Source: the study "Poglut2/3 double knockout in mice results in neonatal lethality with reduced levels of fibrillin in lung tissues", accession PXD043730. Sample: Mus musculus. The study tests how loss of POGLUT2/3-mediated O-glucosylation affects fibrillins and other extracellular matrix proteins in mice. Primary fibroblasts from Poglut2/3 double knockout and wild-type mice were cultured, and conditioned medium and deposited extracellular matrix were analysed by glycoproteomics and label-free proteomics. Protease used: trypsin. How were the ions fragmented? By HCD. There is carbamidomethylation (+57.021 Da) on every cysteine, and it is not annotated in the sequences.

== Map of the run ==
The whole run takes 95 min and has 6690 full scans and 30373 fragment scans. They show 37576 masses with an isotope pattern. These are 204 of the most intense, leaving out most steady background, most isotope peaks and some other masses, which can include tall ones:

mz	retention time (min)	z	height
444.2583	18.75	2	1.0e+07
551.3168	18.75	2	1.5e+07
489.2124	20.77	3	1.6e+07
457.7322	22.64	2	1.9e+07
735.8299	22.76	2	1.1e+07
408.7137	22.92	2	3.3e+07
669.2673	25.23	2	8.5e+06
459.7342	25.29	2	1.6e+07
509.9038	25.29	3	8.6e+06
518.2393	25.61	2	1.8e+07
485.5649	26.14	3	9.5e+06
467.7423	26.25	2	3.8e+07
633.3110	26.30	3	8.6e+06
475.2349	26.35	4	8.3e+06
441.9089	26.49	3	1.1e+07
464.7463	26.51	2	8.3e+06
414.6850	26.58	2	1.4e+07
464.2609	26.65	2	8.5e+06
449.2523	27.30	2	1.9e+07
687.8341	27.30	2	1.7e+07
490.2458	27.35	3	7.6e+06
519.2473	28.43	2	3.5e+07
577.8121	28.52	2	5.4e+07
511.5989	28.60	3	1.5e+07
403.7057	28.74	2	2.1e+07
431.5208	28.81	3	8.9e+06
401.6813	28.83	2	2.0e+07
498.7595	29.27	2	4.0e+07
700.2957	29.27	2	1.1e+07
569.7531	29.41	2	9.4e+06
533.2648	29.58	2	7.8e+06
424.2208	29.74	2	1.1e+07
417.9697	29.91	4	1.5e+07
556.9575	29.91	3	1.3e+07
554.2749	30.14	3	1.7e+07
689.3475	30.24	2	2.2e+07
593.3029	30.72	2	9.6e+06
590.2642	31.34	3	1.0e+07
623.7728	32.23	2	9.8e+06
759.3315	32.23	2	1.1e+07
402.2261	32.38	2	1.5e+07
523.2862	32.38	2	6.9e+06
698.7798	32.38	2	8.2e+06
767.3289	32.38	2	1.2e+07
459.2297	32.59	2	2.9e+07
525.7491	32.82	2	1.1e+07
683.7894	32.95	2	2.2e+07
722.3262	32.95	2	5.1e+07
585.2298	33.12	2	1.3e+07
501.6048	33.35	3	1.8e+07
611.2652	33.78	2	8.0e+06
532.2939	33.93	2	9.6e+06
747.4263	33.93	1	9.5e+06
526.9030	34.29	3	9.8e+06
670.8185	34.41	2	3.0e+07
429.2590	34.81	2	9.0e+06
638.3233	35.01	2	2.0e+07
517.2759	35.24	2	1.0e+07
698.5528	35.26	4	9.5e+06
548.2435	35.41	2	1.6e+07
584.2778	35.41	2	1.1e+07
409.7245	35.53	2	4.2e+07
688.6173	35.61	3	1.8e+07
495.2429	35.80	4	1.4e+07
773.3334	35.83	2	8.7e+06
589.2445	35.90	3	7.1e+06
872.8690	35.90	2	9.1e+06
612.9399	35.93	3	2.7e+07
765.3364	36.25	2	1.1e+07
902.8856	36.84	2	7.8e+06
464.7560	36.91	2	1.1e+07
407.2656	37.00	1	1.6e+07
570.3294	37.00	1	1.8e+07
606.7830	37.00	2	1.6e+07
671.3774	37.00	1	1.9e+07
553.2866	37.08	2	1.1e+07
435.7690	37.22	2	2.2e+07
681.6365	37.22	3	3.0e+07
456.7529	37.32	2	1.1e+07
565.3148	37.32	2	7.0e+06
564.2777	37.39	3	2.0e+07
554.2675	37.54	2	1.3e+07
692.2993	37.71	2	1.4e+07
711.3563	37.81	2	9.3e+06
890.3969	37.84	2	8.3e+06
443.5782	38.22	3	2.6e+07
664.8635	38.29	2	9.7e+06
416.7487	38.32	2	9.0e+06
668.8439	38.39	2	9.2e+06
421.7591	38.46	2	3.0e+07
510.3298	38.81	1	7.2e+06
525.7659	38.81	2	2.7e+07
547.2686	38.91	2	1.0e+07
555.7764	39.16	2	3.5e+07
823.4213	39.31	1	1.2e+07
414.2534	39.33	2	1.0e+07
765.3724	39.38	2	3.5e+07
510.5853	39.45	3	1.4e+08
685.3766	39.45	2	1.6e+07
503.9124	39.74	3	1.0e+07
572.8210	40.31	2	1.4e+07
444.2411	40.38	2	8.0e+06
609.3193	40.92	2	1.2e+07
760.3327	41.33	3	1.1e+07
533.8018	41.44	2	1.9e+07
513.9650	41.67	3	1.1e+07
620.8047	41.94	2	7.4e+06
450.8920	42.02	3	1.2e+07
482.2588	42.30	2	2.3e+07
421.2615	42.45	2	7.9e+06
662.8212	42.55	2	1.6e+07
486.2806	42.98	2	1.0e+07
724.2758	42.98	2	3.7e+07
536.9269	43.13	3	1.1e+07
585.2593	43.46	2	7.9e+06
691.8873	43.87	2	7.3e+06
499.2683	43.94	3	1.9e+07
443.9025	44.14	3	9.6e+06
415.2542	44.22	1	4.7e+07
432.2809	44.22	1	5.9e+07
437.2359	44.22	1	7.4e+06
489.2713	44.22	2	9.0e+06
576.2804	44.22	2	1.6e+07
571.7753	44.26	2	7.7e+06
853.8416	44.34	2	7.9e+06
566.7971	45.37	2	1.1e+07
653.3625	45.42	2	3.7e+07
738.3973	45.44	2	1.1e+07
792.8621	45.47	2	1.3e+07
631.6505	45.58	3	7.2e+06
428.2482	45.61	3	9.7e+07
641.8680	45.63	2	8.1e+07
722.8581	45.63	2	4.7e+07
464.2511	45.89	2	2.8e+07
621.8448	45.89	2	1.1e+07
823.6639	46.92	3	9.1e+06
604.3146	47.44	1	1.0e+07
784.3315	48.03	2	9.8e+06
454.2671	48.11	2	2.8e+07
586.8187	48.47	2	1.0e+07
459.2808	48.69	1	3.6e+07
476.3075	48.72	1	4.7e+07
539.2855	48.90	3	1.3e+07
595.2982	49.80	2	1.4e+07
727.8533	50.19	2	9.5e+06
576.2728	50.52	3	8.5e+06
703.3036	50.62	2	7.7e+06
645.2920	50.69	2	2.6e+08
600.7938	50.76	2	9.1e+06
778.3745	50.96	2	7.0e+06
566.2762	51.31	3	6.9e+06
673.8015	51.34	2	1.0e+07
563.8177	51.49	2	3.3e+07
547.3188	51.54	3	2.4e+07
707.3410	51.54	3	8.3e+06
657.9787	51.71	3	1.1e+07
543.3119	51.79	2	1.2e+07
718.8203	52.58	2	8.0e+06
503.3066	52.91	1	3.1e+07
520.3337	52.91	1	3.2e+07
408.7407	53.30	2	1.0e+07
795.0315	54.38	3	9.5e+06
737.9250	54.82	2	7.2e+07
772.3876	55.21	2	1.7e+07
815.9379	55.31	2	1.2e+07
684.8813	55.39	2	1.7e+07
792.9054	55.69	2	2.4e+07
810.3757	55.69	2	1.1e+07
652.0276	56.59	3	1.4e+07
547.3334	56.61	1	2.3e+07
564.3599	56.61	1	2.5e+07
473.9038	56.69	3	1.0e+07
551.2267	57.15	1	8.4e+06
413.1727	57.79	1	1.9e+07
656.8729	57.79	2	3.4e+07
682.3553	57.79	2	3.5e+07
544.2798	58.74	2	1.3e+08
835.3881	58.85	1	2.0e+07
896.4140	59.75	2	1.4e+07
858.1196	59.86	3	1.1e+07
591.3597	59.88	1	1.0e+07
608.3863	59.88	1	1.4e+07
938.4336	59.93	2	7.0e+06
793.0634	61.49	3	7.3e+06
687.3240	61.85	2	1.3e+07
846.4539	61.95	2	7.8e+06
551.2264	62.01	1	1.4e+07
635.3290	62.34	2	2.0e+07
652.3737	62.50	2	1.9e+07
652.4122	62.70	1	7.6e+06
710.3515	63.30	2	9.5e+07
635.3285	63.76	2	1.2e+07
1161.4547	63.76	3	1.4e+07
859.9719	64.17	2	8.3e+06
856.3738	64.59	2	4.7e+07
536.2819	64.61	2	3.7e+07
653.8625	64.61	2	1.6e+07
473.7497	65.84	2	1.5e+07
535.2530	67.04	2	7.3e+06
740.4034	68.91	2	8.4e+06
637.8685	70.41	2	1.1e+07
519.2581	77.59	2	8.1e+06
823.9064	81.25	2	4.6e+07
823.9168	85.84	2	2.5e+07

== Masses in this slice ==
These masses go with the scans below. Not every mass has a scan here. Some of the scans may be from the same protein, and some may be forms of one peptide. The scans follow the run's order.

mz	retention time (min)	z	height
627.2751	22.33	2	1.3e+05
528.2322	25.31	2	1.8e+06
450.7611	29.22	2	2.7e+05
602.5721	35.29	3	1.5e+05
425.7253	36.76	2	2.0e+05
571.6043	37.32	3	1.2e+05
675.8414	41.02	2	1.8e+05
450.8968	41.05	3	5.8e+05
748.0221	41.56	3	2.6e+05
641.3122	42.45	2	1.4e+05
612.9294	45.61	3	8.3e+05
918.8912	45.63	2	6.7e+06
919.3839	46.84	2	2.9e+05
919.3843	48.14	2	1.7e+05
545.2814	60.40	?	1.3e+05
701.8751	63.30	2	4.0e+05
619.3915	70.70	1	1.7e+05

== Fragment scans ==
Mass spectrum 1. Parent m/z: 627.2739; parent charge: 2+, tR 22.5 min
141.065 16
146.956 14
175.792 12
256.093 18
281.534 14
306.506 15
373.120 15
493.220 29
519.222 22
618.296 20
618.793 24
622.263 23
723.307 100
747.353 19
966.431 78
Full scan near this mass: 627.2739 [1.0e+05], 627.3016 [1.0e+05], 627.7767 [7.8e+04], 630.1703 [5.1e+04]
Best match: GTEGSVTECASR (probable)
From: Lysyl oxidase homolog 3 (Loxl3, Q9Z175)
Assigned peaks: b2-H2O = 141.065 | y4 = 493.220 | y5 = 622.263 | y6 = 723.307 | y9 = 966.431

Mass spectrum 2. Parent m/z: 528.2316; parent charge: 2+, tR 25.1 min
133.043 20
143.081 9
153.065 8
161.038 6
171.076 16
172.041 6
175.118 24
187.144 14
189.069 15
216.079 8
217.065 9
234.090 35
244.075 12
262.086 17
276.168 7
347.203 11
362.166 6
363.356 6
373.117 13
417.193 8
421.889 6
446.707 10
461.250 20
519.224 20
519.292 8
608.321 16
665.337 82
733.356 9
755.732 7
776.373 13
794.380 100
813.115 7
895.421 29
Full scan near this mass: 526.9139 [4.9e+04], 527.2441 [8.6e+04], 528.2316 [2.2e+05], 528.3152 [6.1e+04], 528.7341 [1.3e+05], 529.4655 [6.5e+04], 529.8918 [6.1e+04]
Best match: CTESAFQGR (confident)
From: Uncharacterized protein (Cacna1c, Q3UY08)
Assigned peaks: a1 = 133.043 | y1 = 175.118 | a2 = 234.090 | b2-H2O = 244.075 | b2 = 262.086 | b3-H2O = 373.117 | precursor-H2O^2 = 519.224 | y6 = 665.337 | y7-H2O = 776.373 | y7 = 794.380 | y8 = 895.421

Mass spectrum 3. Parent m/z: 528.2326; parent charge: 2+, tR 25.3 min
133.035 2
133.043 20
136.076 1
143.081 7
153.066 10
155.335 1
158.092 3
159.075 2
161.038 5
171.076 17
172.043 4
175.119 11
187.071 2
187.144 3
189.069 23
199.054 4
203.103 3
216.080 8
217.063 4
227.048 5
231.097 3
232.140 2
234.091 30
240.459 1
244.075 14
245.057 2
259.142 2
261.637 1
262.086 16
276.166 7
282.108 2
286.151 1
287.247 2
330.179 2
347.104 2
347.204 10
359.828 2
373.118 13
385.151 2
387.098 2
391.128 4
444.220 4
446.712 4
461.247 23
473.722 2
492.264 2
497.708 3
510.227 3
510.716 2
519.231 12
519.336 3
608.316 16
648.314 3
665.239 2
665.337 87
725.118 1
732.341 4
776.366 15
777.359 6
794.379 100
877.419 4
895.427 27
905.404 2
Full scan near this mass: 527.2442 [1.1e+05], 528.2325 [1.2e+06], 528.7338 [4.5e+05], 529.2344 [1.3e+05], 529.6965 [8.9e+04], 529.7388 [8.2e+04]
The same precursor as scan 2 and at about the same time. The peaks in common include scan 2's b2, y1, y6, y7 and y8.
Best match: CTESAFQGR (confident)
From: Uncharacterized protein (Cacna1c, Q3UY08)
Assigned peaks: a1 = 133.043 | y1-NH3 = 158.092 | int SA = 159.075 | y1 = 175.119 | int TE-CO = 203.103 | int TE = 231.097 | y2 = 232.140 | a2 = 234.091 | b2-H2O = 244.075 | b2 = 262.086 | b3-H2O = 373.118 | b3 = 391.128 | precursor-H2O^2 = 519.231 | y6-NH3 = 648.314 | y6 = 665.337 | y7-H2O = 776.366 | y7-NH3 = 777.359 | y7 = 794.379 | y8-H2O = 877.419 | y8 = 895.427

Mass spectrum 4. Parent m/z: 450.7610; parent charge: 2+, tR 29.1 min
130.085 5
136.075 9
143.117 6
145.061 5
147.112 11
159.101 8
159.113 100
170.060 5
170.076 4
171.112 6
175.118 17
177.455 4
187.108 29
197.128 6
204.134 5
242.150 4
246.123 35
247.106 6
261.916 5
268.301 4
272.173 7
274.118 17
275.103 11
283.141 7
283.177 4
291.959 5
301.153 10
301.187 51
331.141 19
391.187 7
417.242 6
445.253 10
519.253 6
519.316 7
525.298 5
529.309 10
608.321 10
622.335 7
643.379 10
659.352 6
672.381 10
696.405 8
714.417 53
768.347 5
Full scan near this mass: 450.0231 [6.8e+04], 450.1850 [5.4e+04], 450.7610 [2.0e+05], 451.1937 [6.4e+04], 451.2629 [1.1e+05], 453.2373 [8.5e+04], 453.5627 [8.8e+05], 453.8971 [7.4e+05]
Best match: SVATQLPGK (confident)
From: Matrix metallopeptidase 28 (epilysin) (Mmp28, Q8CGV8)
Assigned peaks: y1-NH3 = 130.085 | int VA-CO = 143.117 | y1 = 147.112 | a2 = 159.113 | int VA = 171.112 | b2 = 187.108 | y2 = 204.134 | int QL = 242.150 | int ATQ-H2O = 283.141 | y3-H2O = 283.177 | int ATQ = 301.153 | y3 = 301.187 | y5-NH3 = 525.298 | y6 = 643.379 | y7-H2O = 696.405 | y7 = 714.417

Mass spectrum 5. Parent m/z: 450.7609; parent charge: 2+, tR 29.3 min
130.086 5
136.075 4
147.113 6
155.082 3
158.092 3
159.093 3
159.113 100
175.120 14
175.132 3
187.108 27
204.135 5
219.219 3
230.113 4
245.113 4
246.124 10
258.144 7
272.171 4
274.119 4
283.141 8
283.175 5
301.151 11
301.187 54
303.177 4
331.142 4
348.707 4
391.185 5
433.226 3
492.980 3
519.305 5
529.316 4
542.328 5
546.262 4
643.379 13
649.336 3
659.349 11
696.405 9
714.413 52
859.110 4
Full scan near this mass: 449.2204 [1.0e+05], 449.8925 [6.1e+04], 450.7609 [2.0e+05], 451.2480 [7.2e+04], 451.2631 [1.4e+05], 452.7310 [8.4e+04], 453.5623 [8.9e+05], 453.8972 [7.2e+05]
Same precursor as scan 4 and at about the same time. Shared peaks include that scan's b2, y1, y2, y3, y6 and y7.
Best match: SVATQLPGK (confident)
From: Matrix metallopeptidase 28 (epilysin) (Mmp28, Q8CGV8)
Assigned peaks: y1-NH3 = 130.086 | y1 = 147.113 | int PG = 155.082 | a2 = 159.113 | b2 = 187.108 | y2 = 204.135 | int TQ = 230.113 | b3 = 258.144 | int ATQ-H2O = 283.141 | y3-H2O = 283.175 | int ATQ = 301.151 | y3 = 301.187 | y7-H2O^2 = 348.707 | y5 = 542.328 | y6 = 643.379 | y7-H2O = 696.405 | y7 = 714.413

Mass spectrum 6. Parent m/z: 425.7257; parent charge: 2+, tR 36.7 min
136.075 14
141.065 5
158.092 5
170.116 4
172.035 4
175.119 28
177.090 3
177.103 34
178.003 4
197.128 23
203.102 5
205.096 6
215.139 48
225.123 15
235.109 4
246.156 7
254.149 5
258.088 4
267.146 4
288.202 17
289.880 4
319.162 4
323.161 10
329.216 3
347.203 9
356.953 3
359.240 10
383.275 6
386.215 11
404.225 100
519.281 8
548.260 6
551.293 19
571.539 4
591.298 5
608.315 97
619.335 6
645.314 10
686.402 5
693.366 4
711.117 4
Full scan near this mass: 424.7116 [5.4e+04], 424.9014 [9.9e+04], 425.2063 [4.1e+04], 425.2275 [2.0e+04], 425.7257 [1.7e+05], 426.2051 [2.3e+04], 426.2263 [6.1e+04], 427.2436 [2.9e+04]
Best match: ELGFGTAR (confident)
From: Lysyl oxidase homolog 3 (Loxl3, Q9Z175)
Assigned peaks: y1-NH3 = 158.092 | y1 = 175.119 | int GF-CO = 177.103 | int GF = 205.096 | a2 = 215.139 | b2-H2O = 225.123 | y2 = 246.156 | y5-H2O^2 = 267.146 | y3 = 347.203 | y4-H2O = 386.215 | y4 = 404.225 | y5 = 551.293 | y6 = 608.315

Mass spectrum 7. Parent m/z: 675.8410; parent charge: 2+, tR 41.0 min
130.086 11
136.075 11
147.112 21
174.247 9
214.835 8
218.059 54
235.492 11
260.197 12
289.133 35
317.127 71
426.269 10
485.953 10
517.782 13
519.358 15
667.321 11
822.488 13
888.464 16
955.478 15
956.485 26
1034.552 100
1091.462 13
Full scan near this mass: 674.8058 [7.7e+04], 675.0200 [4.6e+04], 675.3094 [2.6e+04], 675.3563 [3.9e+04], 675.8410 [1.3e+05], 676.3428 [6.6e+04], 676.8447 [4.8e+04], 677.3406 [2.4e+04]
Best match: CGVPDKFGTEIK (probable)
From: Matrix metalloproteinase-14 (Mmp14, P53690)
Assigned peaks: y1-NH3 = 130.086 | y1 = 147.112 | b2 = 218.059 | y2 = 260.197 | a3 = 289.133 | b3 = 317.127 | y9^2 = 517.782 | precursor-NH3^2 = 667.321 | y9 = 1034.552

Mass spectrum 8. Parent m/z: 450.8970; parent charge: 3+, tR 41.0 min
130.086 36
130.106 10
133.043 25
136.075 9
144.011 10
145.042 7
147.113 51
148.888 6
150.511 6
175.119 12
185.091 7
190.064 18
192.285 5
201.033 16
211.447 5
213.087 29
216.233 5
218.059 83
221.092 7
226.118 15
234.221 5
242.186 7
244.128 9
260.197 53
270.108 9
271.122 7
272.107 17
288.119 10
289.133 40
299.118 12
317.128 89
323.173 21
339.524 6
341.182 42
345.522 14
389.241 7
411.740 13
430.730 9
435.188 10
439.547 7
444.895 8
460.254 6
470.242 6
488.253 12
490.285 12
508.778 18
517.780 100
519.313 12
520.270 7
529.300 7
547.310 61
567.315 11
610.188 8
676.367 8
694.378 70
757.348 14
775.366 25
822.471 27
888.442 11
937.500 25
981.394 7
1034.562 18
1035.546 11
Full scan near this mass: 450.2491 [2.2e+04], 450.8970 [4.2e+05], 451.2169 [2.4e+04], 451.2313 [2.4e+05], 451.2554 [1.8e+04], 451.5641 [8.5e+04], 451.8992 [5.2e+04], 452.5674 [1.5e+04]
The same neutral mass as scan 7, at another charge and at about the same time. The peaks in common include that scan's b2, b3, y1, y2, y9 and y9^2.
Best match: CGVPDKFGTEIK (confident)
From: Matrix metalloproteinase-14 (Mmp14, P53690)
Assigned peaks: y1-NH3 = 130.086 | a1 = 133.043 | y1 = 147.113 | int PD-CO = 185.091 | a2 = 190.064 | int PD = 213.087 | b2 = 218.059 | y2-H2O = 242.186 | int DK = 244.128 | y2 = 260.197 | int GTE-H2O = 270.108 | int GTE = 288.119 | a3 = 289.133 | b3-H2O = 299.118 | b3 = 317.128 | int PDK = 341.182 | y9^3 = 345.522 | y3 = 389.241 | y7^2 = 411.740 | int FGTE = 435.188 | precursor-H2O^3 = 444.895 | int PDKF = 488.253 | y4 = 490.285 | y9-H2O^2 = 508.778 | y9^2 = 517.780 | y5-H2O = 529.300 | y5 = 547.310 | y10^2 = 567.315 | y6-H2O = 676.367 | y6 = 694.378 | y7 = 822.471 | y8 = 937.500 | y9 = 1034.562

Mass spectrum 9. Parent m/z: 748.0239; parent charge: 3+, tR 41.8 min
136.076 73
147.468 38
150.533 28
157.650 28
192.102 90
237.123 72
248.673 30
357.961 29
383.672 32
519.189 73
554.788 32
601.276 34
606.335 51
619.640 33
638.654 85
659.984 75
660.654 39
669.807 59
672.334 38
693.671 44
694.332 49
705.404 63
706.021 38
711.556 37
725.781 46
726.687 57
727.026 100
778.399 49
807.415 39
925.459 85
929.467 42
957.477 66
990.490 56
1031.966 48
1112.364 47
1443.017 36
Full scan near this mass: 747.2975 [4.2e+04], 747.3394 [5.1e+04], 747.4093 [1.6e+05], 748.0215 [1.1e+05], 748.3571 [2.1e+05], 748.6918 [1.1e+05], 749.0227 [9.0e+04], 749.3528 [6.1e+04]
Best match: unknown

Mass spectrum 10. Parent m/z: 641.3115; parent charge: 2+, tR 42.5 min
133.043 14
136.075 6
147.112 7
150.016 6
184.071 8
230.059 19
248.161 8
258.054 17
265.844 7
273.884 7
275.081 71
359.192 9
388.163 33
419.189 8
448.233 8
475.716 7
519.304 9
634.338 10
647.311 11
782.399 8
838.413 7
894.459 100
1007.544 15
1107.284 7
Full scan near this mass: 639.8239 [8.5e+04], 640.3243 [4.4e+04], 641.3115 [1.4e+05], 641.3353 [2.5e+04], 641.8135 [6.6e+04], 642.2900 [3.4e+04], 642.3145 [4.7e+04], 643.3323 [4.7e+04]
Best match: CNLPYTGVETK (confident)
From: Lysyl oxidase homolog 3 (Loxl3, Q9Z175)
Assigned peaks: a1 = 133.043 | imm. Y = 136.075 | y1 = 147.112 | y2 = 248.161 | b2-NH3 = 258.054 | b2 = 275.081 | y3-H2O = 359.192 | b3 = 388.163 | y6 = 634.338 | y8 = 894.459 | y9 = 1007.544

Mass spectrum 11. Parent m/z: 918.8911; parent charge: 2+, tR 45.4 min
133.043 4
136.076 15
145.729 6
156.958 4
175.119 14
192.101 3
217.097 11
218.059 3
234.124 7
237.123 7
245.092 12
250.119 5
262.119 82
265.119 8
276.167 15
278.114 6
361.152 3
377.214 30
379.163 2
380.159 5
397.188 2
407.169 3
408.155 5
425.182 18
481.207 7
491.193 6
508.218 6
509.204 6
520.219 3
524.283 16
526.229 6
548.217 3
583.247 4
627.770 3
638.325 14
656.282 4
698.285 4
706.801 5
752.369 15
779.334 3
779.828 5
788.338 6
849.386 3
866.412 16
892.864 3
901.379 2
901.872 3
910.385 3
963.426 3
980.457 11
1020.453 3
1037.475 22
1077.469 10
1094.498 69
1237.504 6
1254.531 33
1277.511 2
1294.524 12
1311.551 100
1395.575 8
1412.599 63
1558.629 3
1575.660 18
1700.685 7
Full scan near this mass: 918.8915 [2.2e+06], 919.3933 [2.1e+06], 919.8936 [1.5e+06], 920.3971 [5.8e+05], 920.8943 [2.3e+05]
Best match: FNYTGCGGNNNNFTTR (confident)
From: Tissue factor pathway inhibitor (Tfpi, O54819)
Assigned peaks: imm. C(cam) = 133.043 | imm. Y = 136.076 | y1 = 175.119 | int GC = 218.059 | a2 = 234.124 | int YT-CO = 237.123 | b2-NH3 = 245.092 | int NY-CO = 250.119 | b2 = 262.119 | int YT = 265.119 | y2 = 276.167 | int NY = 278.114 | int NYT-H2O = 361.152 | y3 = 377.214 | int NYT = 379.163 | a3 = 397.188 | b3-H2O = 407.169 | b3-NH3 = 408.155 | b3 = 425.182 | b4-H2O = 508.218 | b4-NH3 = 509.204 | y4 = 524.283 | b4 = 526.229 | b5 = 583.247 | y11^2 = 627.770 | y5 = 638.325 | y12^2 = 656.282 | y13-NH3^2 = 698.285 | y13^2 = 706.801 | y6 = 752.369 | y14-H2O^2 = 779.334 | y14-NH3^2 = 779.828 | y14^2 = 788.338 | y7-NH3 = 849.386 | y7 = 866.412 | precursor-NH3^2 = 910.385 | y8-NH3 = 963.426 | y8 = 980.457 | y9-NH3 = 1020.453 | y9 = 1037.475 | y10-NH3 = 1077.469 | y10 = 1094.498 | y11-NH3 = 1237.504 | y11 = 1254.531 | y12-NH3 = 1294.524 | y12 = 1311.551 | y13-NH3 = 1395.575 | y13 = 1412.599 | y14-NH3 = 1558.629 | y14 = 1575.660

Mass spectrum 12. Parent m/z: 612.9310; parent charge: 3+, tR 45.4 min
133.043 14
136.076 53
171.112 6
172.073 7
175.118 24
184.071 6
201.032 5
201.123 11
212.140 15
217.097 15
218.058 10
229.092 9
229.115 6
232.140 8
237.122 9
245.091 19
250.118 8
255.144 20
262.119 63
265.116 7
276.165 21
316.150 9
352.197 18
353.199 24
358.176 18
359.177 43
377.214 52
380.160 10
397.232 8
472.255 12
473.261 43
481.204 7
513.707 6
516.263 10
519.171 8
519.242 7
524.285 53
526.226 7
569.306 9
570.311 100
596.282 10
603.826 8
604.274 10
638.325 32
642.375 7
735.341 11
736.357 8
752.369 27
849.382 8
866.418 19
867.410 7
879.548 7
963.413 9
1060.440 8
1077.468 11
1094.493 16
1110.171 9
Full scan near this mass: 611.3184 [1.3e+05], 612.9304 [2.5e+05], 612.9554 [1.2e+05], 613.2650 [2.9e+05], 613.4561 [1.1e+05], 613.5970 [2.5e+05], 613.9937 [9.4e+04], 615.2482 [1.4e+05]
Same neutral mass as scan 11, at another charge and at about the same time. The peaks in common include scan 11's y1, y2, y3, y4, y5, y6, y7 and y10.
Best match: FNYTGCGGNNNNFTTR (confident)
From: Tissue factor pathway inhibitor (Tfpi, O54819)
Assigned peaks: imm. C(cam) = 133.043 | imm. Y = 136.076 | int GN = 172.073 | y1 = 175.118 | int GC = 218.058 | int NN = 229.092 | int YT-CO = 237.122 | b2-NH3 = 245.091 | b2 = 262.119 | int YT = 265.116 | y2 = 276.165 | y3 = 377.214 | y9^2 = 519.242 | y4 = 524.285 | b4 = 526.226 | y5 = 638.325 | y6-NH3 = 735.341 | y6 = 752.369 | y7-NH3 = 849.382 | y7 = 866.418 | y8-NH3 = 963.413 | y10-NH3 = 1077.468 | y10 = 1094.493

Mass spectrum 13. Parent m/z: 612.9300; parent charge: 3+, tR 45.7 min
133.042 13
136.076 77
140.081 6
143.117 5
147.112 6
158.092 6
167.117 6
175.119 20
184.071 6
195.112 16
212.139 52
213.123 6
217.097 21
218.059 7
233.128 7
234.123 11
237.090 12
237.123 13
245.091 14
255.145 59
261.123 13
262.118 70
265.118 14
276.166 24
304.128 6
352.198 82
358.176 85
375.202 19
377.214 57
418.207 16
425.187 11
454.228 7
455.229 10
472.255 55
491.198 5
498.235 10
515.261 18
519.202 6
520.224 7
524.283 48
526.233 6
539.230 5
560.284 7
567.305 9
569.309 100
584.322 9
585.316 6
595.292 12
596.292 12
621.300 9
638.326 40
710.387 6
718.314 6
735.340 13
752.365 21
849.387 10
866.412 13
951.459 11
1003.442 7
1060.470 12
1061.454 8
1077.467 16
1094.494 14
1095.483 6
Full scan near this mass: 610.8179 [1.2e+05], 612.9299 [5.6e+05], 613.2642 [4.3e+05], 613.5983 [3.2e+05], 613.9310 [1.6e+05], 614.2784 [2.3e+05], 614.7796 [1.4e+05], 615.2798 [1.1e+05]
The same neutral mass as scan 11, in a different charge state and at about the same time. Recurring here: scan 11's y1, y2, y3, y4, y5, y6, y7 and y10.
Best match: FNYTGCGGNNNNFTTR (confident)
From: Tissue factor pathway inhibitor (Tfpi, O54819)
Assigned peaks: imm. C(cam) = 133.042 | imm. Y = 136.076 | y1-NH3 = 158.092 | y1 = 175.119 | a2 = 234.123 | b2-NH3 = 245.091 | b2 = 262.118 | y2 = 276.166 | y3 = 377.214 | b3 = 425.187 | a4 = 498.235 | y4 = 524.283 | b4 = 526.233 | y5-NH3 = 621.300 | y5 = 638.326 | y6-NH3 = 735.340 | y6 = 752.365 | y7-NH3 = 849.387 | y7 = 866.412 | y10-NH3 = 1077.467 | y10 = 1094.494

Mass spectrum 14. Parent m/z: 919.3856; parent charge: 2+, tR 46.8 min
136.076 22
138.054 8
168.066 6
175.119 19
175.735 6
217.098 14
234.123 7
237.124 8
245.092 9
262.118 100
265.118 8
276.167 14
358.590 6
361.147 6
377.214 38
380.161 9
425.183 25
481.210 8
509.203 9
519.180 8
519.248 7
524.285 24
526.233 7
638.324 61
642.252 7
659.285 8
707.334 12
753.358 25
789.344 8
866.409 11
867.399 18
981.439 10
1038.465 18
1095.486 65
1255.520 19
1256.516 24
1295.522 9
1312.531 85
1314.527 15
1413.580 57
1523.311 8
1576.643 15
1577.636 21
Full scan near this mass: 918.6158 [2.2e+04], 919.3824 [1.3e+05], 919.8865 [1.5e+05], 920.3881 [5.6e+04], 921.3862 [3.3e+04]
Against scan 12, the neutral mass is about 0.99 Da heavier. Recurring here: that scan's b2, b4, y1, y2, y3, y4 and y5. Shifted by that mass: scan 12's y6 to 753.358, y7 to 867.399, y10 to 1095.486.
Best match: FNYTGCGGNNN(+0.98)NFTTR (probable); else FNYTGCGGNNNN(+0.98)FTTR (unlikely)
From: Tissue factor pathway inhibitor (Tfpi, O54819)
Assigned peaks (top candidate): imm. Y = 136.076 | y1 = 175.119 | a2 = 234.123 | int YT-CO = 237.124 | b2-NH3 = 245.092 | b2 = 262.118 | int YT = 265.118 | y2 = 276.167 | y3 = 377.214 | b3 = 425.183 | b4-NH3 = 509.203 | y4 = 524.285 | b4 = 526.233 | y5 = 638.324 | y6 = 753.358 | y7 = 867.399 | y8 = 981.439 | y9 = 1038.465 | y10 = 1095.486 | y11 = 1255.520 | y11 M+1 = 1256.516 | y12-NH3 = 1295.522 | y12 = 1312.531 | y13 = 1413.580 | y14 = 1576.643 | y14 M+1 = 1577.636

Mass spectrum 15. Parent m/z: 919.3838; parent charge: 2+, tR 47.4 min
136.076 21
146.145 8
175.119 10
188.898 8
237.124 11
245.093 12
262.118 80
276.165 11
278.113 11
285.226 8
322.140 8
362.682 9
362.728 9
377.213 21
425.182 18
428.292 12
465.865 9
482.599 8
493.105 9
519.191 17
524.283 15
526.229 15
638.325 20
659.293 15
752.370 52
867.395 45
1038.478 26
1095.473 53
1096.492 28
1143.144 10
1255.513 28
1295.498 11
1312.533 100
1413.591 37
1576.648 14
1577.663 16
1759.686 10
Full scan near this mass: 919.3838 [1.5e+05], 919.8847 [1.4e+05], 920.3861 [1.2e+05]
Same precursor as scan 14. A modification may sit on another residue here, which would move the fragments between the two sites. The peaks in common include that scan's y4, y5, y7, y10, y11, y12, y13 and y14.
Best match: FNYTGCGGNN(+0.98)NNFTTR (probable)
From: Tissue factor pathway inhibitor (Tfpi, O54819)
Assigned peaks: imm. Y = 136.076 | y1 = 175.119 | b2-NH3 = 245.093 | b2 = 262.118 | y2 = 276.165 | int NY = 278.113 | int YTG = 322.140 | y3 = 377.213 | b3 = 425.182 | y4 = 524.283 | b4 = 526.229 | y5 = 638.325 | y6 = 752.370 | y7 = 867.395 | y10 = 1095.473 | y11 = 1255.513 | y12-NH3 = 1295.498 | y12 = 1312.533 | y13 = 1413.591 | y14 = 1576.648 | y14 M+1 = 1577.663

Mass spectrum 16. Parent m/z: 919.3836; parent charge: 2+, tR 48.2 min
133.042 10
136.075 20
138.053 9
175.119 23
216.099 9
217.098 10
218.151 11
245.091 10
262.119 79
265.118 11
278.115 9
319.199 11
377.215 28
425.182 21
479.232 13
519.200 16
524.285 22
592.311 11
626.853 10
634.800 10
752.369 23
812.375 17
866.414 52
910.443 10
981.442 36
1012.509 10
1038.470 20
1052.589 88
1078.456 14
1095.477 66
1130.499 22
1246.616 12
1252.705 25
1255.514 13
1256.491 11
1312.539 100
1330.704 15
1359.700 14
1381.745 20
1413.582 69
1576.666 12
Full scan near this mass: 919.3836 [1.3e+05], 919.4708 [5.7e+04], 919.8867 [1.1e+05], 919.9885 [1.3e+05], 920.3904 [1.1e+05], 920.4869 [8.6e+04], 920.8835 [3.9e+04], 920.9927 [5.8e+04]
The same precursor as scan 15. A modification may sit on another residue here, which would move the fragments between the two sites. Shared peaks include scan 15's y1, y3, y4, y6, y10, y11, y12 and y13.
Best match: FNYTGCGGN(+0.98)NNNFTTR (probable)
From: Tissue factor pathway inhibitor (Tfpi, O54819)
Assigned peaks: imm. C(cam) = 133.042 | imm. Y = 136.075 | y1 = 175.119 | b2-NH3 = 245.091 | b2 = 262.119 | int YT = 265.118 | int NY = 278.115 | y3 = 377.215 | b3 = 425.182 | y4 = 524.285 | y6 = 752.369 | y7 = 866.414 | y8 = 981.442 | y9 = 1038.470 | y10-NH3 = 1078.456 | y10 = 1095.477 | y11 = 1255.514 | y12 = 1312.539 | y13 = 1413.582

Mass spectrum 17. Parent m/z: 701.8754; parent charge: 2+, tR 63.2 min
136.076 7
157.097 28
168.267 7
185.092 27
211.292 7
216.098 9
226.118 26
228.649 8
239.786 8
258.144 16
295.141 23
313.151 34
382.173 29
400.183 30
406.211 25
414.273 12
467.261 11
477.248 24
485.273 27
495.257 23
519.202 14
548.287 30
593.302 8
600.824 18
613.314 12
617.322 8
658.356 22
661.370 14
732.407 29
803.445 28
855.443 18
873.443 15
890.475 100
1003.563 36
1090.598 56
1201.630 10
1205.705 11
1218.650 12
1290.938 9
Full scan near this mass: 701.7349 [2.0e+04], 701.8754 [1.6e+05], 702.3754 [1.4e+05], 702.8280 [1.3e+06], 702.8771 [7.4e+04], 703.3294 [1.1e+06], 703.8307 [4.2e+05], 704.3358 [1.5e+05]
Best match: SPQSLSAAIAAMQK (confident)
From: Matrix metalloproteinase-14 (Mmp14, P53690)
Assigned peaks: a2 = 157.097 | b2 = 185.092 | int QS = 216.098 | int PQ = 226.118 | y2-NH3 = 258.144 | b3-H2O = 295.141 | b3 = 313.151 | b4-H2O = 382.173 | b4 = 400.183 | y3 = 406.211 | y4 = 477.248 | b5-H2O = 495.257 | y5 = 548.287 | y12-H2O^2 = 600.824 | y13^2 = 658.356 | y6 = 661.370 | y7 = 732.407 | y8 = 803.445 | y9-NH3 = 873.443 | y9 = 890.475 | y10 = 1003.563 | y11 = 1090.598 | y12-NH3 = 1201.630 | y12 = 1218.650

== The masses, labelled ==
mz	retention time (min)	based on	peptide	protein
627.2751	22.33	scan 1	GTEGSVTECASR	Loxl3
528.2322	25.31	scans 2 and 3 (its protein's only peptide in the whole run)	CTESAFQGR	Cacna1c (rests on one peptide)
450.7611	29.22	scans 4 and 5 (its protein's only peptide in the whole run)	SVATQLPGK	Mmp28 (rests on one peptide)
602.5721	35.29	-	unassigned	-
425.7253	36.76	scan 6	ELGFGTAR	Loxl3
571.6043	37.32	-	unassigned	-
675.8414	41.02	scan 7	CGVPDKFGTEIK	Mmp14
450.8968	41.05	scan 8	CGVPDKFGTEIK	Mmp14
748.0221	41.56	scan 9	unassigned	-
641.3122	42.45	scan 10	CNLPYTGVETK	Loxl3
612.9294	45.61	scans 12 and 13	FNYTGCGGNNNNFTTR	Tfpi
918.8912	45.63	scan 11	FNYTGCGGNNNNFTTR	Tfpi
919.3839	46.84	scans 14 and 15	FNYTGCGGNN(+0.98)NNFTTR	Tfpi
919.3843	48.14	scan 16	FNYTGCGGN(+0.98)NNNFTTR	Tfpi
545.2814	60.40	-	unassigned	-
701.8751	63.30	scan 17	SPQSLSAAIAAMQK	Mmp14
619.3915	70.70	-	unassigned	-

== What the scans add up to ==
- Scans 1, 6 and 10: 3 peptides of Lysyl oxidase homolog 3 (Loxl3, Q9Z175). These scans cover residues 117-128, 348-355 and 407-417 of its 754 residues.
- Scans 7, 8 and 17: 2 peptides of Matrix metalloproteinase-14 (Mmp14, P53690). These scans cover residues 57-70 and 93-104 of its 582 residues.